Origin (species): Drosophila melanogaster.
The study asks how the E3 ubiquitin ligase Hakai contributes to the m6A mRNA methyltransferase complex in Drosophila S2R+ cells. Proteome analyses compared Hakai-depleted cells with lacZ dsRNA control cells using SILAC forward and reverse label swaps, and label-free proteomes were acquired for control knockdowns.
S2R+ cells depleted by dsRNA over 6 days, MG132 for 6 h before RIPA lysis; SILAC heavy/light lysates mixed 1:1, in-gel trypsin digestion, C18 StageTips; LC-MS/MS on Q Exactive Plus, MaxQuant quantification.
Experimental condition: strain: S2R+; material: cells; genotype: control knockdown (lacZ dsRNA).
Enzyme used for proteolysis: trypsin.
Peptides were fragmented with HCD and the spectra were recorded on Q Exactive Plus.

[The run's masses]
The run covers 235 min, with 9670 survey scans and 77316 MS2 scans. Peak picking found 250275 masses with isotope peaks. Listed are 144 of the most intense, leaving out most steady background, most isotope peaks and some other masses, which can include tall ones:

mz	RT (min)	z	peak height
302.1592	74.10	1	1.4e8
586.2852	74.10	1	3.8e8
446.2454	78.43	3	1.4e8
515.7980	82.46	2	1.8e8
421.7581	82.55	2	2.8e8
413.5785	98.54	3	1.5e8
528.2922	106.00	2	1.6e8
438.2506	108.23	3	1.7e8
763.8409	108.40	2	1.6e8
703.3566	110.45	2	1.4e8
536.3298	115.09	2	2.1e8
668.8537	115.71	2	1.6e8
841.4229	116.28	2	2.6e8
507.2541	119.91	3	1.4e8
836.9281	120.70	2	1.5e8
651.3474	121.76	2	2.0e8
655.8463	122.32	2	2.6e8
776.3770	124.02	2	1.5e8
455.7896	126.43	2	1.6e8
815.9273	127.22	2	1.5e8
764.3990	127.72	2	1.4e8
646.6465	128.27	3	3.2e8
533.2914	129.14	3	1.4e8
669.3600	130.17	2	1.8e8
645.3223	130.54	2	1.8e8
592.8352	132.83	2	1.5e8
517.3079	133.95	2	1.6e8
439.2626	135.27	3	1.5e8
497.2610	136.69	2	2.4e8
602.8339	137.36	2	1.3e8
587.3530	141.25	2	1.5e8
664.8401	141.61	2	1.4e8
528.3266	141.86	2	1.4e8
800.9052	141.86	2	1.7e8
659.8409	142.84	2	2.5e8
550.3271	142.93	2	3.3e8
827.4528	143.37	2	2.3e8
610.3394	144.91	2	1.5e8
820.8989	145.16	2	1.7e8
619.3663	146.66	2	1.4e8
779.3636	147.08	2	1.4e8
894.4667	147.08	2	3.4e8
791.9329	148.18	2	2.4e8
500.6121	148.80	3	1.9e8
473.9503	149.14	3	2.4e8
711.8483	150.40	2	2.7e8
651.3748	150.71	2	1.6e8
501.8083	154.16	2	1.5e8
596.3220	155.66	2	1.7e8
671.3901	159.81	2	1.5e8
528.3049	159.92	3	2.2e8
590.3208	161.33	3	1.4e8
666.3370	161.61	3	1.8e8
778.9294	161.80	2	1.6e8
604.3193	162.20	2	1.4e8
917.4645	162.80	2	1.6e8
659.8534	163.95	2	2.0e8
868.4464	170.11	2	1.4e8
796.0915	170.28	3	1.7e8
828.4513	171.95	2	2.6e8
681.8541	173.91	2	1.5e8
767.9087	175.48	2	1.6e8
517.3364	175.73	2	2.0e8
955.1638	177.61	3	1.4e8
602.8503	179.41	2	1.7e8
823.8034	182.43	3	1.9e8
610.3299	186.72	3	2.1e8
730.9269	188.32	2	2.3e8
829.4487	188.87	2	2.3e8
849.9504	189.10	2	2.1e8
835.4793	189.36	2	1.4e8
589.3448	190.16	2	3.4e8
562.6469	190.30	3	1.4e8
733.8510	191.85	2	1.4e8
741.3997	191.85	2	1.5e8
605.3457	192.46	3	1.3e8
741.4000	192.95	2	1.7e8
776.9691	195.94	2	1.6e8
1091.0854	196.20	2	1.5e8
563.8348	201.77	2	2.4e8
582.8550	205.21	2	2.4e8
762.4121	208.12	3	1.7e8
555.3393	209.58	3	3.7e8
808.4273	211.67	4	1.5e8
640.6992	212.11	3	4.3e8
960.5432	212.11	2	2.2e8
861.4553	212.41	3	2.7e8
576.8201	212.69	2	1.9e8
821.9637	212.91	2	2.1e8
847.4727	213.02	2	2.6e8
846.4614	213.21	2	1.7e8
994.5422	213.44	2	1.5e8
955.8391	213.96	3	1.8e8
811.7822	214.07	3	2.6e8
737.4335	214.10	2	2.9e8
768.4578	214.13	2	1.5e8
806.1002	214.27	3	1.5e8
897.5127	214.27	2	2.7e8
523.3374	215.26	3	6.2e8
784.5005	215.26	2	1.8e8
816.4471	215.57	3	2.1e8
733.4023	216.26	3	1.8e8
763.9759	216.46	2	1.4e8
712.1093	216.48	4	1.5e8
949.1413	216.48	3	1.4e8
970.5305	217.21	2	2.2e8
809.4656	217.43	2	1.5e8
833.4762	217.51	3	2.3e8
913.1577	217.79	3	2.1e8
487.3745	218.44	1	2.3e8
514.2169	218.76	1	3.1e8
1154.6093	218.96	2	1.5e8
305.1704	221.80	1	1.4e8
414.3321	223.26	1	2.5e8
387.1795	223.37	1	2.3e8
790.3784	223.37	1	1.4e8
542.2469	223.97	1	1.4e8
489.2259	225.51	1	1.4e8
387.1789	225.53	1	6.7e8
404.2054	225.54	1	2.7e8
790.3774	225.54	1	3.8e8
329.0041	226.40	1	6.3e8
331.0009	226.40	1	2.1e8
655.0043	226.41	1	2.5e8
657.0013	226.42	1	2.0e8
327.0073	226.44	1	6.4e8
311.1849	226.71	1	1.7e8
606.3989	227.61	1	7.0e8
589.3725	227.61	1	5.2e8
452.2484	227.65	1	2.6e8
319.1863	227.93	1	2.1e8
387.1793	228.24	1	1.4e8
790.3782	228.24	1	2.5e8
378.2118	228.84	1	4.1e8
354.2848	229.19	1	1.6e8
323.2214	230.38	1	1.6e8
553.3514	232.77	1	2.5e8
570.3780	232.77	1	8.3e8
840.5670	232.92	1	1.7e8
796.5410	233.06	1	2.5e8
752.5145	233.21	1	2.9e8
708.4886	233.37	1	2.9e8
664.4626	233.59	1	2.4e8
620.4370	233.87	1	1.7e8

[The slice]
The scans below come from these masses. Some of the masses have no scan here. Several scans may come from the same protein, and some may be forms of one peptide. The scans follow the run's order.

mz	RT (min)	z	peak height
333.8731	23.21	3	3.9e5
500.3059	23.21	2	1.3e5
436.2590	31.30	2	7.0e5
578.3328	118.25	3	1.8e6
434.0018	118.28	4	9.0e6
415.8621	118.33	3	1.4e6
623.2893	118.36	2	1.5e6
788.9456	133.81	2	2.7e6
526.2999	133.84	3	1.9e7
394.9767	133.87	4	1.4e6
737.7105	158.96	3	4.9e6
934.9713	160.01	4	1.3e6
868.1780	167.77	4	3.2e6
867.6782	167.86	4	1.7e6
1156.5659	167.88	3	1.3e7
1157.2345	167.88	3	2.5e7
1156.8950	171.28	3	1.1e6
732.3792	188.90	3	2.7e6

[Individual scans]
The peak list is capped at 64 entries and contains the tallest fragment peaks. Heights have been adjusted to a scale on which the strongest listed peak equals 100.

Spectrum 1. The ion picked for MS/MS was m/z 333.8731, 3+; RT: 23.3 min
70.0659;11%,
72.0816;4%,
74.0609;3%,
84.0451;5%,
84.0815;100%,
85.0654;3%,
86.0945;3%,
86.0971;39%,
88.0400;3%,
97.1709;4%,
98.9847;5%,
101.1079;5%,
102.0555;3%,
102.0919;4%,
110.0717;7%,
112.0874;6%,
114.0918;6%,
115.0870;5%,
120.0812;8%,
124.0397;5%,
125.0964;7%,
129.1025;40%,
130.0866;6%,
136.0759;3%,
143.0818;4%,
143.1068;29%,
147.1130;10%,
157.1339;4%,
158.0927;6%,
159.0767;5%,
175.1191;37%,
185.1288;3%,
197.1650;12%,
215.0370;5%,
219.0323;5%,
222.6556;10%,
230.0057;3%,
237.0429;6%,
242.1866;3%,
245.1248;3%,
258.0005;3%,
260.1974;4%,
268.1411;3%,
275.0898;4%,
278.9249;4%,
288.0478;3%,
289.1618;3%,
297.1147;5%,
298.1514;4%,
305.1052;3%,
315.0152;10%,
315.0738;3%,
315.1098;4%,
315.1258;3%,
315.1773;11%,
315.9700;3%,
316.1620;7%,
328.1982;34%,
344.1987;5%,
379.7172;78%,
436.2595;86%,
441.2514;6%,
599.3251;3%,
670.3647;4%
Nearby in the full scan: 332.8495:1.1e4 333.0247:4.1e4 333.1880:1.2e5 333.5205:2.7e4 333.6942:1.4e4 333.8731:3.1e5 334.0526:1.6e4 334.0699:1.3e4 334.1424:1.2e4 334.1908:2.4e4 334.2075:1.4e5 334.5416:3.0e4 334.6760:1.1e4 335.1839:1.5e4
Matched peaks:
y1 +R: 175.1191
y3++ +RL: 222.6556
y6++ +AGD: 344.1987
y7++ +A: 379.7172
y8++ +I: 436.2595
b2 +KI: 242.1866
y1-NH3: 158.0927
y5-NH3: 599.3251
y6-NH3: 670.3647
a1: 101.1079
prec-NH3+++: 328.1982
int. AA-CO: 115.0870
int. AA: 143.0818
int. IA-CO: 157.1339
int. IA: 185.1288
immonium K-NH3: 84.0815
immonium L/I: 86.0971
immonium D: 88.0400
immonium R-NH3: 112.0874
Leading candidate: KIAAGDRLR
Estimated confidence: 99%
From: UDP-glucose:glycoprotein glucosyltransferase (Uggt, Q09332)

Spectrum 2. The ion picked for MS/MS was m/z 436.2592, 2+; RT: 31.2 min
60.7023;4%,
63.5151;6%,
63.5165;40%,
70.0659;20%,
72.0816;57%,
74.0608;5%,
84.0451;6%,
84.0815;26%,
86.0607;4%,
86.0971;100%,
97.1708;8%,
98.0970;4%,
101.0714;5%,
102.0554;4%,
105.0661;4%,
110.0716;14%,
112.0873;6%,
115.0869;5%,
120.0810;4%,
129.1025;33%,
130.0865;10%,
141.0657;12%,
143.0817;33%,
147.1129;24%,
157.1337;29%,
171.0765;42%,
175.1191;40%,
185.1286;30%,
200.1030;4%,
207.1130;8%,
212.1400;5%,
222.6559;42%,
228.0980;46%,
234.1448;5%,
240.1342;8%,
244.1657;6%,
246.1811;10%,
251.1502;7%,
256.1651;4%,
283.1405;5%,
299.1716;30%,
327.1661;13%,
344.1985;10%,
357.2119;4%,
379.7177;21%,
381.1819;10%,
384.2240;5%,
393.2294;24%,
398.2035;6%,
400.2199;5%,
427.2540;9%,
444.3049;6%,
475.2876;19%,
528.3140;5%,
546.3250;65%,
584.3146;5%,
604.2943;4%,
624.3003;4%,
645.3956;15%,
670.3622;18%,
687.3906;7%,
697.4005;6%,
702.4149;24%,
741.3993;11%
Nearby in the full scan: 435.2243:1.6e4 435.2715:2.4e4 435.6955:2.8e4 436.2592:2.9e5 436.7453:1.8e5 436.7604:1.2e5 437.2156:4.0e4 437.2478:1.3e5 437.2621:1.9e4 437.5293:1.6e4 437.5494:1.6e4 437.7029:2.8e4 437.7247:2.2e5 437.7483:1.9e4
Against scan 1, this peptide measures about 128.09 Da lighter. Recurring here: scan 1's y1, y6++ and y7++.
Matched peaks:
y1 +R: 175.1191
y3 +RL: 444.3049
y6 +AGD: 687.3906
y6++: 344.1985
y7++ +A: 379.7177
b2 +IA: 185.1286
b3 +A: 256.1651
b6 +GDR: 584.3146
b7 +L: 697.4005
y6-NH3: 670.3622
y7-NH3: 741.3993
a2: 157.1337
prec-H2O++: 427.2540
int. AAG: 200.1030
immonium L/I: 86.0971
immonium R-NH3: 112.0873
Leading candidate: IAAGDRLR
Estimated confidence: 98%
From: UDP-glucose:glycoprotein glucosyltransferase (Uggt, Q09332)

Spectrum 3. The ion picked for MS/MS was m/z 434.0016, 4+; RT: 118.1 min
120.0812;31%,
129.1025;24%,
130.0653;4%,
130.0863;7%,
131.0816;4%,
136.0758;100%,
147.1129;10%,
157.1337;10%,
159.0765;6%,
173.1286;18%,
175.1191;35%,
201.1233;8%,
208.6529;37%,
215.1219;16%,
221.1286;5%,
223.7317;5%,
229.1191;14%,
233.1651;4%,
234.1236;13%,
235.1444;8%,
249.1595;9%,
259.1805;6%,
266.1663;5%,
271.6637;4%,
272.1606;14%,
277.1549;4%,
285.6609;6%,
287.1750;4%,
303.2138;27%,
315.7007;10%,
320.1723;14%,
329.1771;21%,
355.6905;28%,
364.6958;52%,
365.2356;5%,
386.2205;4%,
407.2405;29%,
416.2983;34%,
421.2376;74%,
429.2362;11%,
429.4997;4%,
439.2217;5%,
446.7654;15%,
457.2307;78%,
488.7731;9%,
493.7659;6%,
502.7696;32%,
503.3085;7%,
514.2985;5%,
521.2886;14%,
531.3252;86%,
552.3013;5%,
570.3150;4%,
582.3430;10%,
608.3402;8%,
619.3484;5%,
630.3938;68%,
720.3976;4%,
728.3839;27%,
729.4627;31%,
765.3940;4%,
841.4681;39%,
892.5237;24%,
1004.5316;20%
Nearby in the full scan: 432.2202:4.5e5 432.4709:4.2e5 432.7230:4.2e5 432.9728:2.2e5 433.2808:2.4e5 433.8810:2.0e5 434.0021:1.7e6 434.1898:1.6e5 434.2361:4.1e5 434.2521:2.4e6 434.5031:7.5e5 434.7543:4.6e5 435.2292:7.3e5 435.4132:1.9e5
Matched peaks:
y1 +R: 175.1191
y2 +K: 303.2138
y3 +L: 416.2983
y3++: 208.6529
y4 +D: 531.3252
y4++: 266.1663
y5 +V: 630.3938
y5++: 315.7007
y6 +V: 729.4627
y6++: 365.2356
y7 +Y: 892.5237
y7++: 446.7654
y8++ +L: 503.3085
y10++ +SA: 582.3430
b2 +RY: 320.1723
b3 +H: 457.2307
b3++: 229.1191
b4 +I: 570.3150
b4++: 285.6609
b5++ +S: 329.1771
b6 +A: 728.3839
b6++: 364.6958
b7 +L: 841.4681
b7++: 421.2376
b8 +Y: 1004.5316
b8++: 502.7696
b9++ +V: 552.3013
y4-NH3: 514.2985
b3-H2O: 439.2217
b6-H2O++: 355.6905
b8-H2O++: 493.7659
a3: 429.2362
prec-H2O++++: 429.4997
int. SA-CO: 131.0816
int. SA: 159.0765
int. IS-CO: 173.1286
int. IS: 201.1233
int. LY-CO: 249.1595
int. ISA: 272.1606
int. LY: 277.1549
immonium Y: 136.0758
Leading candidate: RYHISALYVVDLKR
Estimated confidence: 99%
From: UDP-glucose:glycoprotein glucosyltransferase (Uggt, Q09332)

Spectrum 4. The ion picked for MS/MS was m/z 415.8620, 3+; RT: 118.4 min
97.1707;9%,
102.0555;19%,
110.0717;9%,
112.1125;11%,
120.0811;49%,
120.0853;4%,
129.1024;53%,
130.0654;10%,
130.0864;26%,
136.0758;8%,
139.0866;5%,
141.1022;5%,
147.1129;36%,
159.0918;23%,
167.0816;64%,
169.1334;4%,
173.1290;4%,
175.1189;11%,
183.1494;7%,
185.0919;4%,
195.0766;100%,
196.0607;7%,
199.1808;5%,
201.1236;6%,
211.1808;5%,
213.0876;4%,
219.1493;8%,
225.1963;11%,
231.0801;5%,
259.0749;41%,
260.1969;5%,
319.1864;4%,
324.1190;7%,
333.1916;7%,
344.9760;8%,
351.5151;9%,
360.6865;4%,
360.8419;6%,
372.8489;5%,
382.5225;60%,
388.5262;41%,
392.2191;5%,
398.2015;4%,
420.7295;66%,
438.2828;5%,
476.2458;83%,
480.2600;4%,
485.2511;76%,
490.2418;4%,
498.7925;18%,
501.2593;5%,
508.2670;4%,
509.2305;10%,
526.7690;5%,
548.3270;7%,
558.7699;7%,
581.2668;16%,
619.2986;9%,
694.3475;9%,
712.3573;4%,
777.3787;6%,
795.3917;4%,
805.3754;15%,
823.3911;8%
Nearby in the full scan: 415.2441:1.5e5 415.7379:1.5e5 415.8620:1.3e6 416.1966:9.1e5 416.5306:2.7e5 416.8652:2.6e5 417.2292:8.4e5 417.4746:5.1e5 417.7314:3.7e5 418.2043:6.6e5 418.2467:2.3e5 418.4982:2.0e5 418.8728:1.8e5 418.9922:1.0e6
Matched peaks:
y1 +K: 147.1129
y2 +W: 333.1916
y3 +F: 480.2600
y5++ +FR: 392.2191
y6++ +G: 420.7295
y7++ +E: 485.2511
y8++ +M(ox): 558.7699
y8+++: 372.8489
y1-H2O: 129.1024
y1-NH3: 130.0864
y7-H2O++: 476.2458
y8-CH4SO++: 526.7690
b2-CH4SO: 213.0876
b2-H2O: 259.0749
a1: 102.0555
int. EGFR: 490.2418
int. GFRF: 508.2670
immonium F: 120.0811
immonium W: 159.0918
Leading candidate: EM(ox)EGFRFWK
Estimated confidence: 99%
From: UDP-glucose:glycoprotein glucosyltransferase (Uggt, Q09332)

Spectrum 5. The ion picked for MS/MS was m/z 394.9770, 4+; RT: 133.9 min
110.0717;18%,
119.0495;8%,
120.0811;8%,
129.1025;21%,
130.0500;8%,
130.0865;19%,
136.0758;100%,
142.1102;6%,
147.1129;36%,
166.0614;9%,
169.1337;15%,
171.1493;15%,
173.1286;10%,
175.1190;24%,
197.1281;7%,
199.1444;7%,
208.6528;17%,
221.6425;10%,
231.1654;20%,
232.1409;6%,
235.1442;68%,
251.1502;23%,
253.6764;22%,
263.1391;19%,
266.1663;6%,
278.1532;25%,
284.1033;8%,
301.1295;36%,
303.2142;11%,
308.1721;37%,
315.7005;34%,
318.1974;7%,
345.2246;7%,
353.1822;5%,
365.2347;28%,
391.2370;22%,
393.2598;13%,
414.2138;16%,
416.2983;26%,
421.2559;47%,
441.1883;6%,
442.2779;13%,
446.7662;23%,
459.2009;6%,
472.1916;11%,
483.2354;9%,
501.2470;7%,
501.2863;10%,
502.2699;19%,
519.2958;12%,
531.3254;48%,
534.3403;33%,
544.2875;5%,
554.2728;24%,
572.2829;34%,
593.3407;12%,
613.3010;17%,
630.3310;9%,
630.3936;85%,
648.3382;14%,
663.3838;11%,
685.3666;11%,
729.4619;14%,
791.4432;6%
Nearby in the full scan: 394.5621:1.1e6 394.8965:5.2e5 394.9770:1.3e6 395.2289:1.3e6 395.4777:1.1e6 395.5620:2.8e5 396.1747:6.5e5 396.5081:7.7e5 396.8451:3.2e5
Compared with scan 3, this peptide measures about 156.10 Da lighter. Recurring here: scan 3's y3++, y4, y4++, y5, y5++, y6, y6++ and y7++. Moved by the same mass: scan 3's b3 to 301.1295 (b2 here), b4 to 414.2138 (b3 here), b6 to 572.2829 (b5 here), b7 to 685.3666 (b6 here).
Matched peaks:
y1 +R: 175.1190
y2 +K: 303.2142
y3 +L: 416.2983
y3++: 208.6528
y4 +D: 531.3254
y4++: 266.1663
y5 +V: 630.3936
y5++: 315.7005
y6 +V: 729.4619
y6++: 365.2347
y7++ +Y: 446.7662
b2 +YH: 301.1295
b3 +I: 414.2138
b4 +S: 501.2470
b5 +A: 572.2829
b6 +L: 685.3666
b4-H2O: 483.2354
b5-H2O: 554.2728
a5: 544.2875
int. VV-CO: 171.1493
int. VV: 199.1444
int. YV-CO: 235.1442
int. YV: 263.1391
immonium H: 110.0717
immonium Y: 136.0758
Leading candidate: YHISALYVVDLKR
Estimated confidence: 99%
From: UDP-glucose:glycoprotein glucosyltransferase (Uggt, Q09332)
Probable co-eluting peptide: IHGILEQIMK (3+, m/z 394.56): y1 147.1129, b2 251.1502, y2 278.1532, b3 308.1721, y3 391.2370, b4 421.2559, y4 519.2958, b5 534.3403, y5 648.3382, b6 663.3838, b7 791.4432

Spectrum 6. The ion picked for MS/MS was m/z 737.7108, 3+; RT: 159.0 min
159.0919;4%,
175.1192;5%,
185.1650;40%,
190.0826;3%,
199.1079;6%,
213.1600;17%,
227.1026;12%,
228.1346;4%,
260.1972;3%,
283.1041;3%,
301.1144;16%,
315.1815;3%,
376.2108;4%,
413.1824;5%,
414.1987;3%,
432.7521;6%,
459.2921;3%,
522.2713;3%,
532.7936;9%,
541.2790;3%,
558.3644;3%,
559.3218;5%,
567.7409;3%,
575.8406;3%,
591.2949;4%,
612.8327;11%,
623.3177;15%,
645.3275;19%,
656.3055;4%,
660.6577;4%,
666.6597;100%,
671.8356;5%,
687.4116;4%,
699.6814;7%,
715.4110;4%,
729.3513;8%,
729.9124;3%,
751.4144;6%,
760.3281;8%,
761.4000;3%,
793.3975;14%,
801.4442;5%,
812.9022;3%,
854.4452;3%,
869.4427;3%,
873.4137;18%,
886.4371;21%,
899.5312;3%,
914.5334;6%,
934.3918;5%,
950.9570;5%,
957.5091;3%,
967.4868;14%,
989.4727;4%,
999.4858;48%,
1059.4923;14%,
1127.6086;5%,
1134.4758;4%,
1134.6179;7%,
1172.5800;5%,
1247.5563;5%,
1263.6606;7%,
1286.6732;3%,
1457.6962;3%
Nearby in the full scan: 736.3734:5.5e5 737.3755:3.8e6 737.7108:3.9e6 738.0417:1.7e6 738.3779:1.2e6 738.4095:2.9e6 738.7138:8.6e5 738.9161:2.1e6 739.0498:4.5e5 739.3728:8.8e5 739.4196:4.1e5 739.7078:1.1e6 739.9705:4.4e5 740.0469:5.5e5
Matched peaks:
y1 +R: 175.1192
y4 +LM(ox)S: 522.2713
y5 +T: 623.3177
y6 +K: 751.4144
y6++: 376.2108
y7++ +L: 432.7521
y9++ +AE: 532.7936
y11++ +YD: 671.8356
y12 +D: 1457.6962
y12++: 729.3513
y13++ +K: 793.3975
y14++ +W: 886.4371
y15++ +E: 950.9570
y16++ +P: 999.4858
y16+++: 666.6597
y17+++ +V: 699.6814
b2 +IV: 213.1600
y5-CH4SO: 559.3218
y6-CH4SO: 687.4116
y13-CH4SO++: 761.4000
y14-CH4SO++: 854.4452
y16-CH4SO++: 967.4868
a2: 185.1650
int. PEW: 413.1824
int. PEWK: 541.2790
int. PEWKD: 656.3055
immonium W: 159.0919
Leading candidate: IVPEWKDYDAELKTLM(ox)SR via the M+1 peak
Estimated confidence: 99%
From: UDP-glucose:glycoprotein glucosyltransferase (Uggt, Q09332)

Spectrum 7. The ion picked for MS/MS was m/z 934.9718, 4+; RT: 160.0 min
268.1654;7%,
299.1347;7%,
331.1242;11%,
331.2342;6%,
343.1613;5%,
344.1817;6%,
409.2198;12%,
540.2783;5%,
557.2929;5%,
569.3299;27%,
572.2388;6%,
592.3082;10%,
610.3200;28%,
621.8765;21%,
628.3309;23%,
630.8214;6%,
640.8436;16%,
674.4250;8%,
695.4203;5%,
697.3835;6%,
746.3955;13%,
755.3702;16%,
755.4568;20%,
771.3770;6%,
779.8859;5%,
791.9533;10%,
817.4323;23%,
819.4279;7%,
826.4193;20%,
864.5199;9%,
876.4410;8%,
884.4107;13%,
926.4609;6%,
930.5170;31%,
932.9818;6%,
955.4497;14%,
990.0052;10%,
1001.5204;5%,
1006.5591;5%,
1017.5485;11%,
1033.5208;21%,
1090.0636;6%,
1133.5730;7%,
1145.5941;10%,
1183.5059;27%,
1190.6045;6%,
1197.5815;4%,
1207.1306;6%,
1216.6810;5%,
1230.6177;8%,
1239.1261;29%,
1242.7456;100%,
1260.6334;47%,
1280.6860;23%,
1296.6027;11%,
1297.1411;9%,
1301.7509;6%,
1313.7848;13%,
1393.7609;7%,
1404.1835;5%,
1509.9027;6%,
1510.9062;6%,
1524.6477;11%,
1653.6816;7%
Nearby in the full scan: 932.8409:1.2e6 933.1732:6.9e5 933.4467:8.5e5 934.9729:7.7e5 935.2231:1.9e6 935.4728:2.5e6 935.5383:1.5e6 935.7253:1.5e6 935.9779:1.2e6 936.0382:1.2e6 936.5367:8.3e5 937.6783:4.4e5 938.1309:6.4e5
Matched peaks:
y3 +AIK: 331.2342
y6 +HQV: 695.4203
y11: 1280.6860
y11++: 640.8436
y12 +L: 1393.7609
y12++: 697.3835
y15++ +DQD: 876.4410
y16++ +L: 932.9818
y17++ +N: 990.0052
y18++ +S: 1033.5208
y19++ +L: 1090.0636
y20++ +S: 1133.5730
y21++ +N: 1190.6045
y22++ +P: 1239.1261
y22+++: 826.4193
y25++ +SQD: 1404.1835
b6: 746.3955
b7 +A: 817.4323
b7++: 409.2198
b8 +L: 930.5170
b9 +S: 1017.5485
b11 +QD: 1260.6334
b11++: 630.8214
b14++ +PNS: 779.8859
y11-CH4SO: 1216.6810
y18-CH4SO++: 1001.5204
y22-CH4SO++: 1207.1306
y22-NH3++: 1230.6177
b14-NH3++: 771.3770
int. PNS: 299.1347
int. SQD: 331.1242
int. NLD: 343.1613
Leading candidate: LRGQYQALSQDPNSLSNLDQDLPNNM(ox)IHQVAIK
Estimated confidence: 99%
From: UDP-glucose:glycoprotein glucosyltransferase (Uggt, Q09332)
Probable co-eluting peptide: TTASPVAPPIAPVVPPEVK (2+, m/z 935.54): b6 557.2929, y5 569.3299, b7 628.3309, y8 864.5199, b11 1006.5591, y12 1242.7456, b14 1301.7509, y13 1313.7848, y15 1509.9027

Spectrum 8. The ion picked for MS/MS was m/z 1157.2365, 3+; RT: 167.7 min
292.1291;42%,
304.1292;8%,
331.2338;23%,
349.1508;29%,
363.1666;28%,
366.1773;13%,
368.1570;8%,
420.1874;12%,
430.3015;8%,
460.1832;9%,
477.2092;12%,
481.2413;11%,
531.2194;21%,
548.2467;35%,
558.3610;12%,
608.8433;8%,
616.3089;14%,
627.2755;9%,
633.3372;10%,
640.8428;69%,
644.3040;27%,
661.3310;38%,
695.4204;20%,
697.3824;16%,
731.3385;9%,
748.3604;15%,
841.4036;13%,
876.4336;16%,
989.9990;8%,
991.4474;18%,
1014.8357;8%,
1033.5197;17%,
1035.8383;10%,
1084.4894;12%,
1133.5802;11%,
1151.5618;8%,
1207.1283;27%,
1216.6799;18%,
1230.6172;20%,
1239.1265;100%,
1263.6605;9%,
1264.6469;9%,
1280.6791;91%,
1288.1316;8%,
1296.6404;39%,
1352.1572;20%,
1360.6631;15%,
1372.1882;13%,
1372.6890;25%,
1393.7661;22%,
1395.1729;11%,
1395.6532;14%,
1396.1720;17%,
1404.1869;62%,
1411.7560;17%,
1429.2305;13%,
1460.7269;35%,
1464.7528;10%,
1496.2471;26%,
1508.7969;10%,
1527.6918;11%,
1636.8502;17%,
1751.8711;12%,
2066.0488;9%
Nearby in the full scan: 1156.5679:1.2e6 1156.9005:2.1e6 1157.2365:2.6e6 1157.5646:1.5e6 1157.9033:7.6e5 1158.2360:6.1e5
Matched peaks:
y3 +AIK: 331.2338
y4 +V: 430.3015
y5 +Q: 558.3610
y6 +H: 695.4204
y11: 1280.6791
y11++: 640.8428
y12 +L: 1393.7661
y12++: 697.3824
y13 +D: 1508.7969
y14 +Q: 1636.8502
y15 +D: 1751.8711
y17++ +NL: 989.9990
y18 +S: 2066.0488
y18++: 1033.5197
y20++ +SL: 1133.5802
y22++ +PN: 1239.1265
y23++ +D: 1296.6404
y24++ +Q: 1360.6631
y25++ +S: 1404.1869
y26++ +L: 1460.7269
y27++ +A: 1496.2471
b3 +GQY: 349.1508
b4 +Q: 477.2092
b5 +A: 548.2467
b6 +L: 661.3310
b7 +S: 748.3604
b9 +QD: 991.4474
y11-CH4SO: 1216.6799
y11-NH3: 1263.6605
y11-CH4SO++: 608.8433
y22-CH4SO++: 1207.1283
y22-NH3++: 1230.6172
y23-CH4SO++: 1264.6469
y23-NH3++: 1288.1316
y24-NH3++: 1352.1572
y25-CH4SO++: 1372.1882
y25-H2O++: 1395.1729
b4-NH3: 460.1832
b5-NH3: 531.2194
b6-NH3: 644.3040
b7-NH3: 731.3385
a6: 633.3372
int. QY: 292.1291
int. YQA: 363.1666
int. QYQ: 420.1874
y25-CH4SO++ 13C: 1372.6890
Leading candidate: GQYQALSQDPNSLSNLDQDLPNNM(ox)IHQVAIK via the M+2 peak
Estimated confidence: 98%
From: UDP-glucose:glycoprotein glucosyltransferase (Uggt, Q09332)

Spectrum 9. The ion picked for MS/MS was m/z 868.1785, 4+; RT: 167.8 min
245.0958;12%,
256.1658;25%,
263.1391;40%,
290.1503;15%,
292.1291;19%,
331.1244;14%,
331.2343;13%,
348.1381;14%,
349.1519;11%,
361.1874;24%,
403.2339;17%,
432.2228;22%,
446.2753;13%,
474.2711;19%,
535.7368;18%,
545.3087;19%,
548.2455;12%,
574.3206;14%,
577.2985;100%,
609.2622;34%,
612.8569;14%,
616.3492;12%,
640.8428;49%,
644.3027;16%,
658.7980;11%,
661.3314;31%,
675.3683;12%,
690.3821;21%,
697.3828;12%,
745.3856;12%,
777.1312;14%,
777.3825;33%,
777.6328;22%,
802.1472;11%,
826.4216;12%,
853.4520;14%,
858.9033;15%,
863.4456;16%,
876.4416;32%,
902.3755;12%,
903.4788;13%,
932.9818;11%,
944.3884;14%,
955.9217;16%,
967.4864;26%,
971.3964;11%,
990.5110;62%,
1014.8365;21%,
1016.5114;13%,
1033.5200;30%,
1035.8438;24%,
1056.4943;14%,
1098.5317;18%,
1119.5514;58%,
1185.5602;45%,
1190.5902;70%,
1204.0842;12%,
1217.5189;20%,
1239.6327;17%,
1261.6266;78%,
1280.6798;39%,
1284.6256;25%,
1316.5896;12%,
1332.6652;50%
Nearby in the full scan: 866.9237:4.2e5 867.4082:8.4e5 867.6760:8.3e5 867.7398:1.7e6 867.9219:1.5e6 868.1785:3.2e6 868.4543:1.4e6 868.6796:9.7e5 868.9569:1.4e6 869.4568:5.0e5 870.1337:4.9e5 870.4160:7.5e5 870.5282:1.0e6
Matched peaks:
y3 +AIK: 331.2343
y11: 1280.6798
y11++: 640.8428
y12++ +L: 697.3828
y15++ +DQD: 876.4416
y16++ +L: 932.9818
y18++ +SN: 1033.5200
y21++ +NSL: 1190.5902
y22+++ +P: 826.4216
b3 +GQY: 349.1519
b5 +QA: 548.2455
b6 +L: 661.3314
b6-NH3: 644.3027
int. SQD: 331.1244
Leading candidate: GQYQALSQDPNSLSNLDQDLPNNM(ox)IHQVAIK via the M+2 peak
Estimated confidence: 85%
From: UDP-glucose:glycoprotein glucosyltransferase (Uggt, Q09332)

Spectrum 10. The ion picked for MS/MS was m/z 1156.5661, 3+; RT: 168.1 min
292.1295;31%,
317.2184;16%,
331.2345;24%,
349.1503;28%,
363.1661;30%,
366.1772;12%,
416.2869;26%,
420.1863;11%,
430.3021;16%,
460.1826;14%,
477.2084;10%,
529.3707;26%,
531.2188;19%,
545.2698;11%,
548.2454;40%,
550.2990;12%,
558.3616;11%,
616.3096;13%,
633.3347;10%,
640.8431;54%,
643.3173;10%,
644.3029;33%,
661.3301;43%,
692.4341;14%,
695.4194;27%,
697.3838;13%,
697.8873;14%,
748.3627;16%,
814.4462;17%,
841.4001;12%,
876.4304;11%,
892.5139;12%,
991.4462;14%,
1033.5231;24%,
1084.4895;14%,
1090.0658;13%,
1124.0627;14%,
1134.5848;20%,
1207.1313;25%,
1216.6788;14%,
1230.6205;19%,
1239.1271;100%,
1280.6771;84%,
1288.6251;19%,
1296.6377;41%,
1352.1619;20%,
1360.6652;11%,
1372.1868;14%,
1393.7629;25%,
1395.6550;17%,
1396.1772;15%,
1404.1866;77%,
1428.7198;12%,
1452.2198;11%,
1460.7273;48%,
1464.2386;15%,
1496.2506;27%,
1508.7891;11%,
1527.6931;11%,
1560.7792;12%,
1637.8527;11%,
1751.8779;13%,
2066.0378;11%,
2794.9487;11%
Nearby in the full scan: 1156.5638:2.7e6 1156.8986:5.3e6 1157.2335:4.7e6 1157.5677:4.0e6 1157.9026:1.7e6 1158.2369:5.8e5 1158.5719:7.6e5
Compared with scan 7, this peptide measures about 269.18 Da lighter. Shared peaks include scan 7's y11, y11++, y12, y12++, y18++, y19++, y22++ and y25++. Shifted by that mass: that scan's b6 to 477.2084 (b4 here), b7 to 548.2454 (b5 here), b8 to 661.3301 (b6 here), b9 to 748.3627 (b7 here), b11 to 991.4462 (b9 here).
Matched peaks:
y3 +AIK: 331.2345
y4 +V: 430.3021
y5 +Q: 558.3616
y6 +H: 695.4194
y11: 1280.6771
y11++: 640.8431
y12 +L: 1393.7629
y12++: 697.3838
y13 +D: 1508.7891
y15 +DQ: 1751.8779
y18 +SNL: 2066.0378
y18++: 1033.5231
y19++ +L: 1090.0658
y22++ +PNS: 1239.1271
y23++ +D: 1296.6377
y24++ +Q: 1360.6652
y25++ +S: 1404.1866
y26++ +L: 1460.7273
y27++ +A: 1496.2506
b3 +GQY: 349.1503
b4 +Q: 477.2084
b5 +A: 548.2454
b6 +L: 661.3301
b7 +S: 748.3627
b9 +QD: 991.4462
y11-CH4SO: 1216.6788
y22-CH4SO++: 1207.1313
y22-NH3++: 1230.6205
y24-NH3++: 1352.1619
y25-CH4SO++: 1372.1868
y26-CH4SO++: 1428.7198
y26-NH3++: 1452.2198
y27-CH4SO++: 1464.2386
b4-NH3: 460.1826
b5-NH3: 531.2188
b6-H2O: 643.3173
b6-NH3: 644.3029
a6: 633.3347
int. QY: 292.1295
int. YQA: 363.1661
int. QYQ: 420.1863
y12++ 13C: 697.8873
Leading candidate: GQYQALSQDPNSLSNLDQDLPNNM(ox)IHQVAIK
Estimated confidence: 99%
From: UDP-glucose:glycoprotein glucosyltransferase (Uggt, Q09332)

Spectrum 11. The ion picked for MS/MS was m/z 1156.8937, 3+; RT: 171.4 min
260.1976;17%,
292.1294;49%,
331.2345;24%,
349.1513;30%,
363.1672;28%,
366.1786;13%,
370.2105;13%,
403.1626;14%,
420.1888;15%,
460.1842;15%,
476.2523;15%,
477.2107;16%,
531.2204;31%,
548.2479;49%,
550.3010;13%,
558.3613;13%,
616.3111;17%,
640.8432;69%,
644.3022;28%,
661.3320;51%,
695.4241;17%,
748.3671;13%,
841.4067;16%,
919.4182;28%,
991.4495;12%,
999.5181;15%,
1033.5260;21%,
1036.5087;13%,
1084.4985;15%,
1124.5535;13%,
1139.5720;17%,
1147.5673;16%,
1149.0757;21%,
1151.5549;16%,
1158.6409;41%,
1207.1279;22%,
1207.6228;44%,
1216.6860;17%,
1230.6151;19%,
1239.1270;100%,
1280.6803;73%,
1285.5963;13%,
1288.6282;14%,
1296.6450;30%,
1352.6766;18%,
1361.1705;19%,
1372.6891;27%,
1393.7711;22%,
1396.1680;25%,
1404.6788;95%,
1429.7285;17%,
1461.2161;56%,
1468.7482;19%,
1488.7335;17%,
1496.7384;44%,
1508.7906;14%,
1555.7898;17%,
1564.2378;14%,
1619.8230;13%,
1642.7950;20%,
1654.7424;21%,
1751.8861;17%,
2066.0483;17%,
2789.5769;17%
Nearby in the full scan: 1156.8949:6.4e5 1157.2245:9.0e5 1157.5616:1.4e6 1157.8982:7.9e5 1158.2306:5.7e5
Compared with scan 10, this peptide measures about 0.98 Da heavier. The peaks in common include that scan's y11++, y12, y13, y15, y18, y18++, y22++ and y23++. Shifted by that mass, divided by the ion's charge: scan 10's y24++ to 1361.1705, y25++ to 1404.6788, y26++ to 1461.2161, y27++ to 1496.7384.
Matched peaks:
y2 +IK: 260.1976
y3 +A: 331.2345
y5 +QV: 558.3613
y6 +H: 695.4241
y11: 1280.6803
y11++: 640.8432
y12 +L: 1393.7711
y13 +D: 1508.7906
y15 +DQ: 1751.8861
y18 +SNL: 2066.0483
y18++: 1033.5260
y22++: 1239.1270
y23++ +D: 1296.6450
y24++ +Q(deam): 1361.1705
y25++ +S: 1404.6788
y26++ +L: 1461.2161
y27++ +A: 1496.7384
b3 +GQY: 349.1513
b4 +Q: 477.2107
b5 +A: 548.2479
b6 +L: 661.3320
b7 +S: 748.3671
y11-CH4SO: 1216.6860
y14-NH3: 1619.8230
y22-CH4SO++: 1207.1279
y22-NH3++: 1230.6151
y25-CH4SO++: 1372.6891
y25-NH3++: 1396.1680
b4-NH3: 460.1842
b5-NH3: 531.2204
b6-NH3: 644.3022
int. QY: 292.1294
int. YQA: 363.1672
int. QYQ: 420.1888
int. YQAL: 476.2523
y22-CH4SO++ 13C: 1207.6228
Leading candidate: GQYQALSQ(deam)DPNSLSNLDQDLPNNM(ox)IHQVAIK
Estimated confidence: 95%
From: UDP-glucose:glycoprotein glucosyltransferase (Uggt, Q09332)

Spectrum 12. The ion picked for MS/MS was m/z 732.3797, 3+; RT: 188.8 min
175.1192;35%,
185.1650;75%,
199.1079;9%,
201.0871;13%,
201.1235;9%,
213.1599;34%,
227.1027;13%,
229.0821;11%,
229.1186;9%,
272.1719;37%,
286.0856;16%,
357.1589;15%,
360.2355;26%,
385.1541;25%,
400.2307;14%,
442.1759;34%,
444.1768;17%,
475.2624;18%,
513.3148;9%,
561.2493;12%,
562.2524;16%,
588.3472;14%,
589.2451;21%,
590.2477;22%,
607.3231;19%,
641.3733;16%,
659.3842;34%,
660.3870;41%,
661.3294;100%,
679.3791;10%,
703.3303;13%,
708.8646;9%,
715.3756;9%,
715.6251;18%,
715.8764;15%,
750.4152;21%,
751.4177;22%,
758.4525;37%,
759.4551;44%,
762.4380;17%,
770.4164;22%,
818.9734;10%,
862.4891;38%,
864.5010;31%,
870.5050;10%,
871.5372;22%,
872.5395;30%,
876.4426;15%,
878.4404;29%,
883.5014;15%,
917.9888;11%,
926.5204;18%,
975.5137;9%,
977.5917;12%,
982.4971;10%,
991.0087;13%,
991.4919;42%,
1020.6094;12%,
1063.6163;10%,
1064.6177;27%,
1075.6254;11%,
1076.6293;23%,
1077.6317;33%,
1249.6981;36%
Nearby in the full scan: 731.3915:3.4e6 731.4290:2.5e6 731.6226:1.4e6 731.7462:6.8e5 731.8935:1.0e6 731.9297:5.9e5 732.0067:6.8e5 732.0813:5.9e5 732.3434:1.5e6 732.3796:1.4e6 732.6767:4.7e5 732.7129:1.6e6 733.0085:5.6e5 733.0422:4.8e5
Matched peaks:
y1 +R: 175.1192
y5: 607.3231
y14++: 878.4404
y16++ +PE: 991.4919
y16+++: 661.3294
b2 +IV: 213.1599
a2: 185.1650
Leading candidate: IVPEWKDYDAELKTLMSR via the M+1 peak
Estimated confidence: 50%
From: UDP-glucose:glycoprotein glucosyltransferase (Uggt, Q09332), if the peptide is right

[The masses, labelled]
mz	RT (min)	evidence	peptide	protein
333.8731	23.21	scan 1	KIAAGDRLR	Uggt
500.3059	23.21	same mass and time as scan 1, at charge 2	KIAAGDRLR	Uggt
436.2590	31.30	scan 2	IAAGDRLR	Uggt
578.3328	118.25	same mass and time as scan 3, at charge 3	RYHISALYVVDLKR	Uggt
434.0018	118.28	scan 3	RYHISALYVVDLKR	Uggt
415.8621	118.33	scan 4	EM(ox)EGFRFWK	Uggt
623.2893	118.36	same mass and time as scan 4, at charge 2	EM(ox)EGFRFWK	Uggt
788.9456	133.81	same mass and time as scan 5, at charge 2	YHISALYVVDLKR	Uggt
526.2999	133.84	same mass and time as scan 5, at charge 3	YHISALYVVDLKR	Uggt
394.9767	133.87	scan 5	YHISALYVVDLKR	Uggt
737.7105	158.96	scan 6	IVPEWKDYDAELKTLM(ox)SR via the M+1 peak	Uggt
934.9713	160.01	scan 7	LRGQYQALSQDPNSLSNLDQDLPNNM(ox)IHQVAIK	Uggt
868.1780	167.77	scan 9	GQYQALSQDPNSLSNLDQDLPNNM(ox)IHQVAIK via the M+2 peak	Uggt
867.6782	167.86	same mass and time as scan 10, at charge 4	GQYQALSQDPNSLSNLDQDLPNNM(ox)IHQVAIK	Uggt
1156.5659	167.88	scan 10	GQYQALSQDPNSLSNLDQDLPNNM(ox)IHQVAIK	Uggt
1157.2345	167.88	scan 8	GQYQALSQDPNSLSNLDQDLPNNM(ox)IHQVAIK via the M+2 peak	Uggt
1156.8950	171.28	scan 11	GQYQALSQ(deam)DPNSLSNLDQDLPNNM(ox)IHQVAIK	Uggt
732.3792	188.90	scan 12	IVPEWKDYDAELKTLMSR via the M+1 peak (only a guess)	Uggt, if the peptide is right

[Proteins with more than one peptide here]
- Scans 1, 2, 3, 4, 5, 6, 7, 8, 9, 10 and 11: 8 peptides of UDP-glucose:glycoprotein glucosyltransferase (Uggt, Q09332). These scans cover residues 1375-1383, 1395-1408, 1411-1450 and 1493-1510 of its 1548 residues. Scan 12 may belong here too.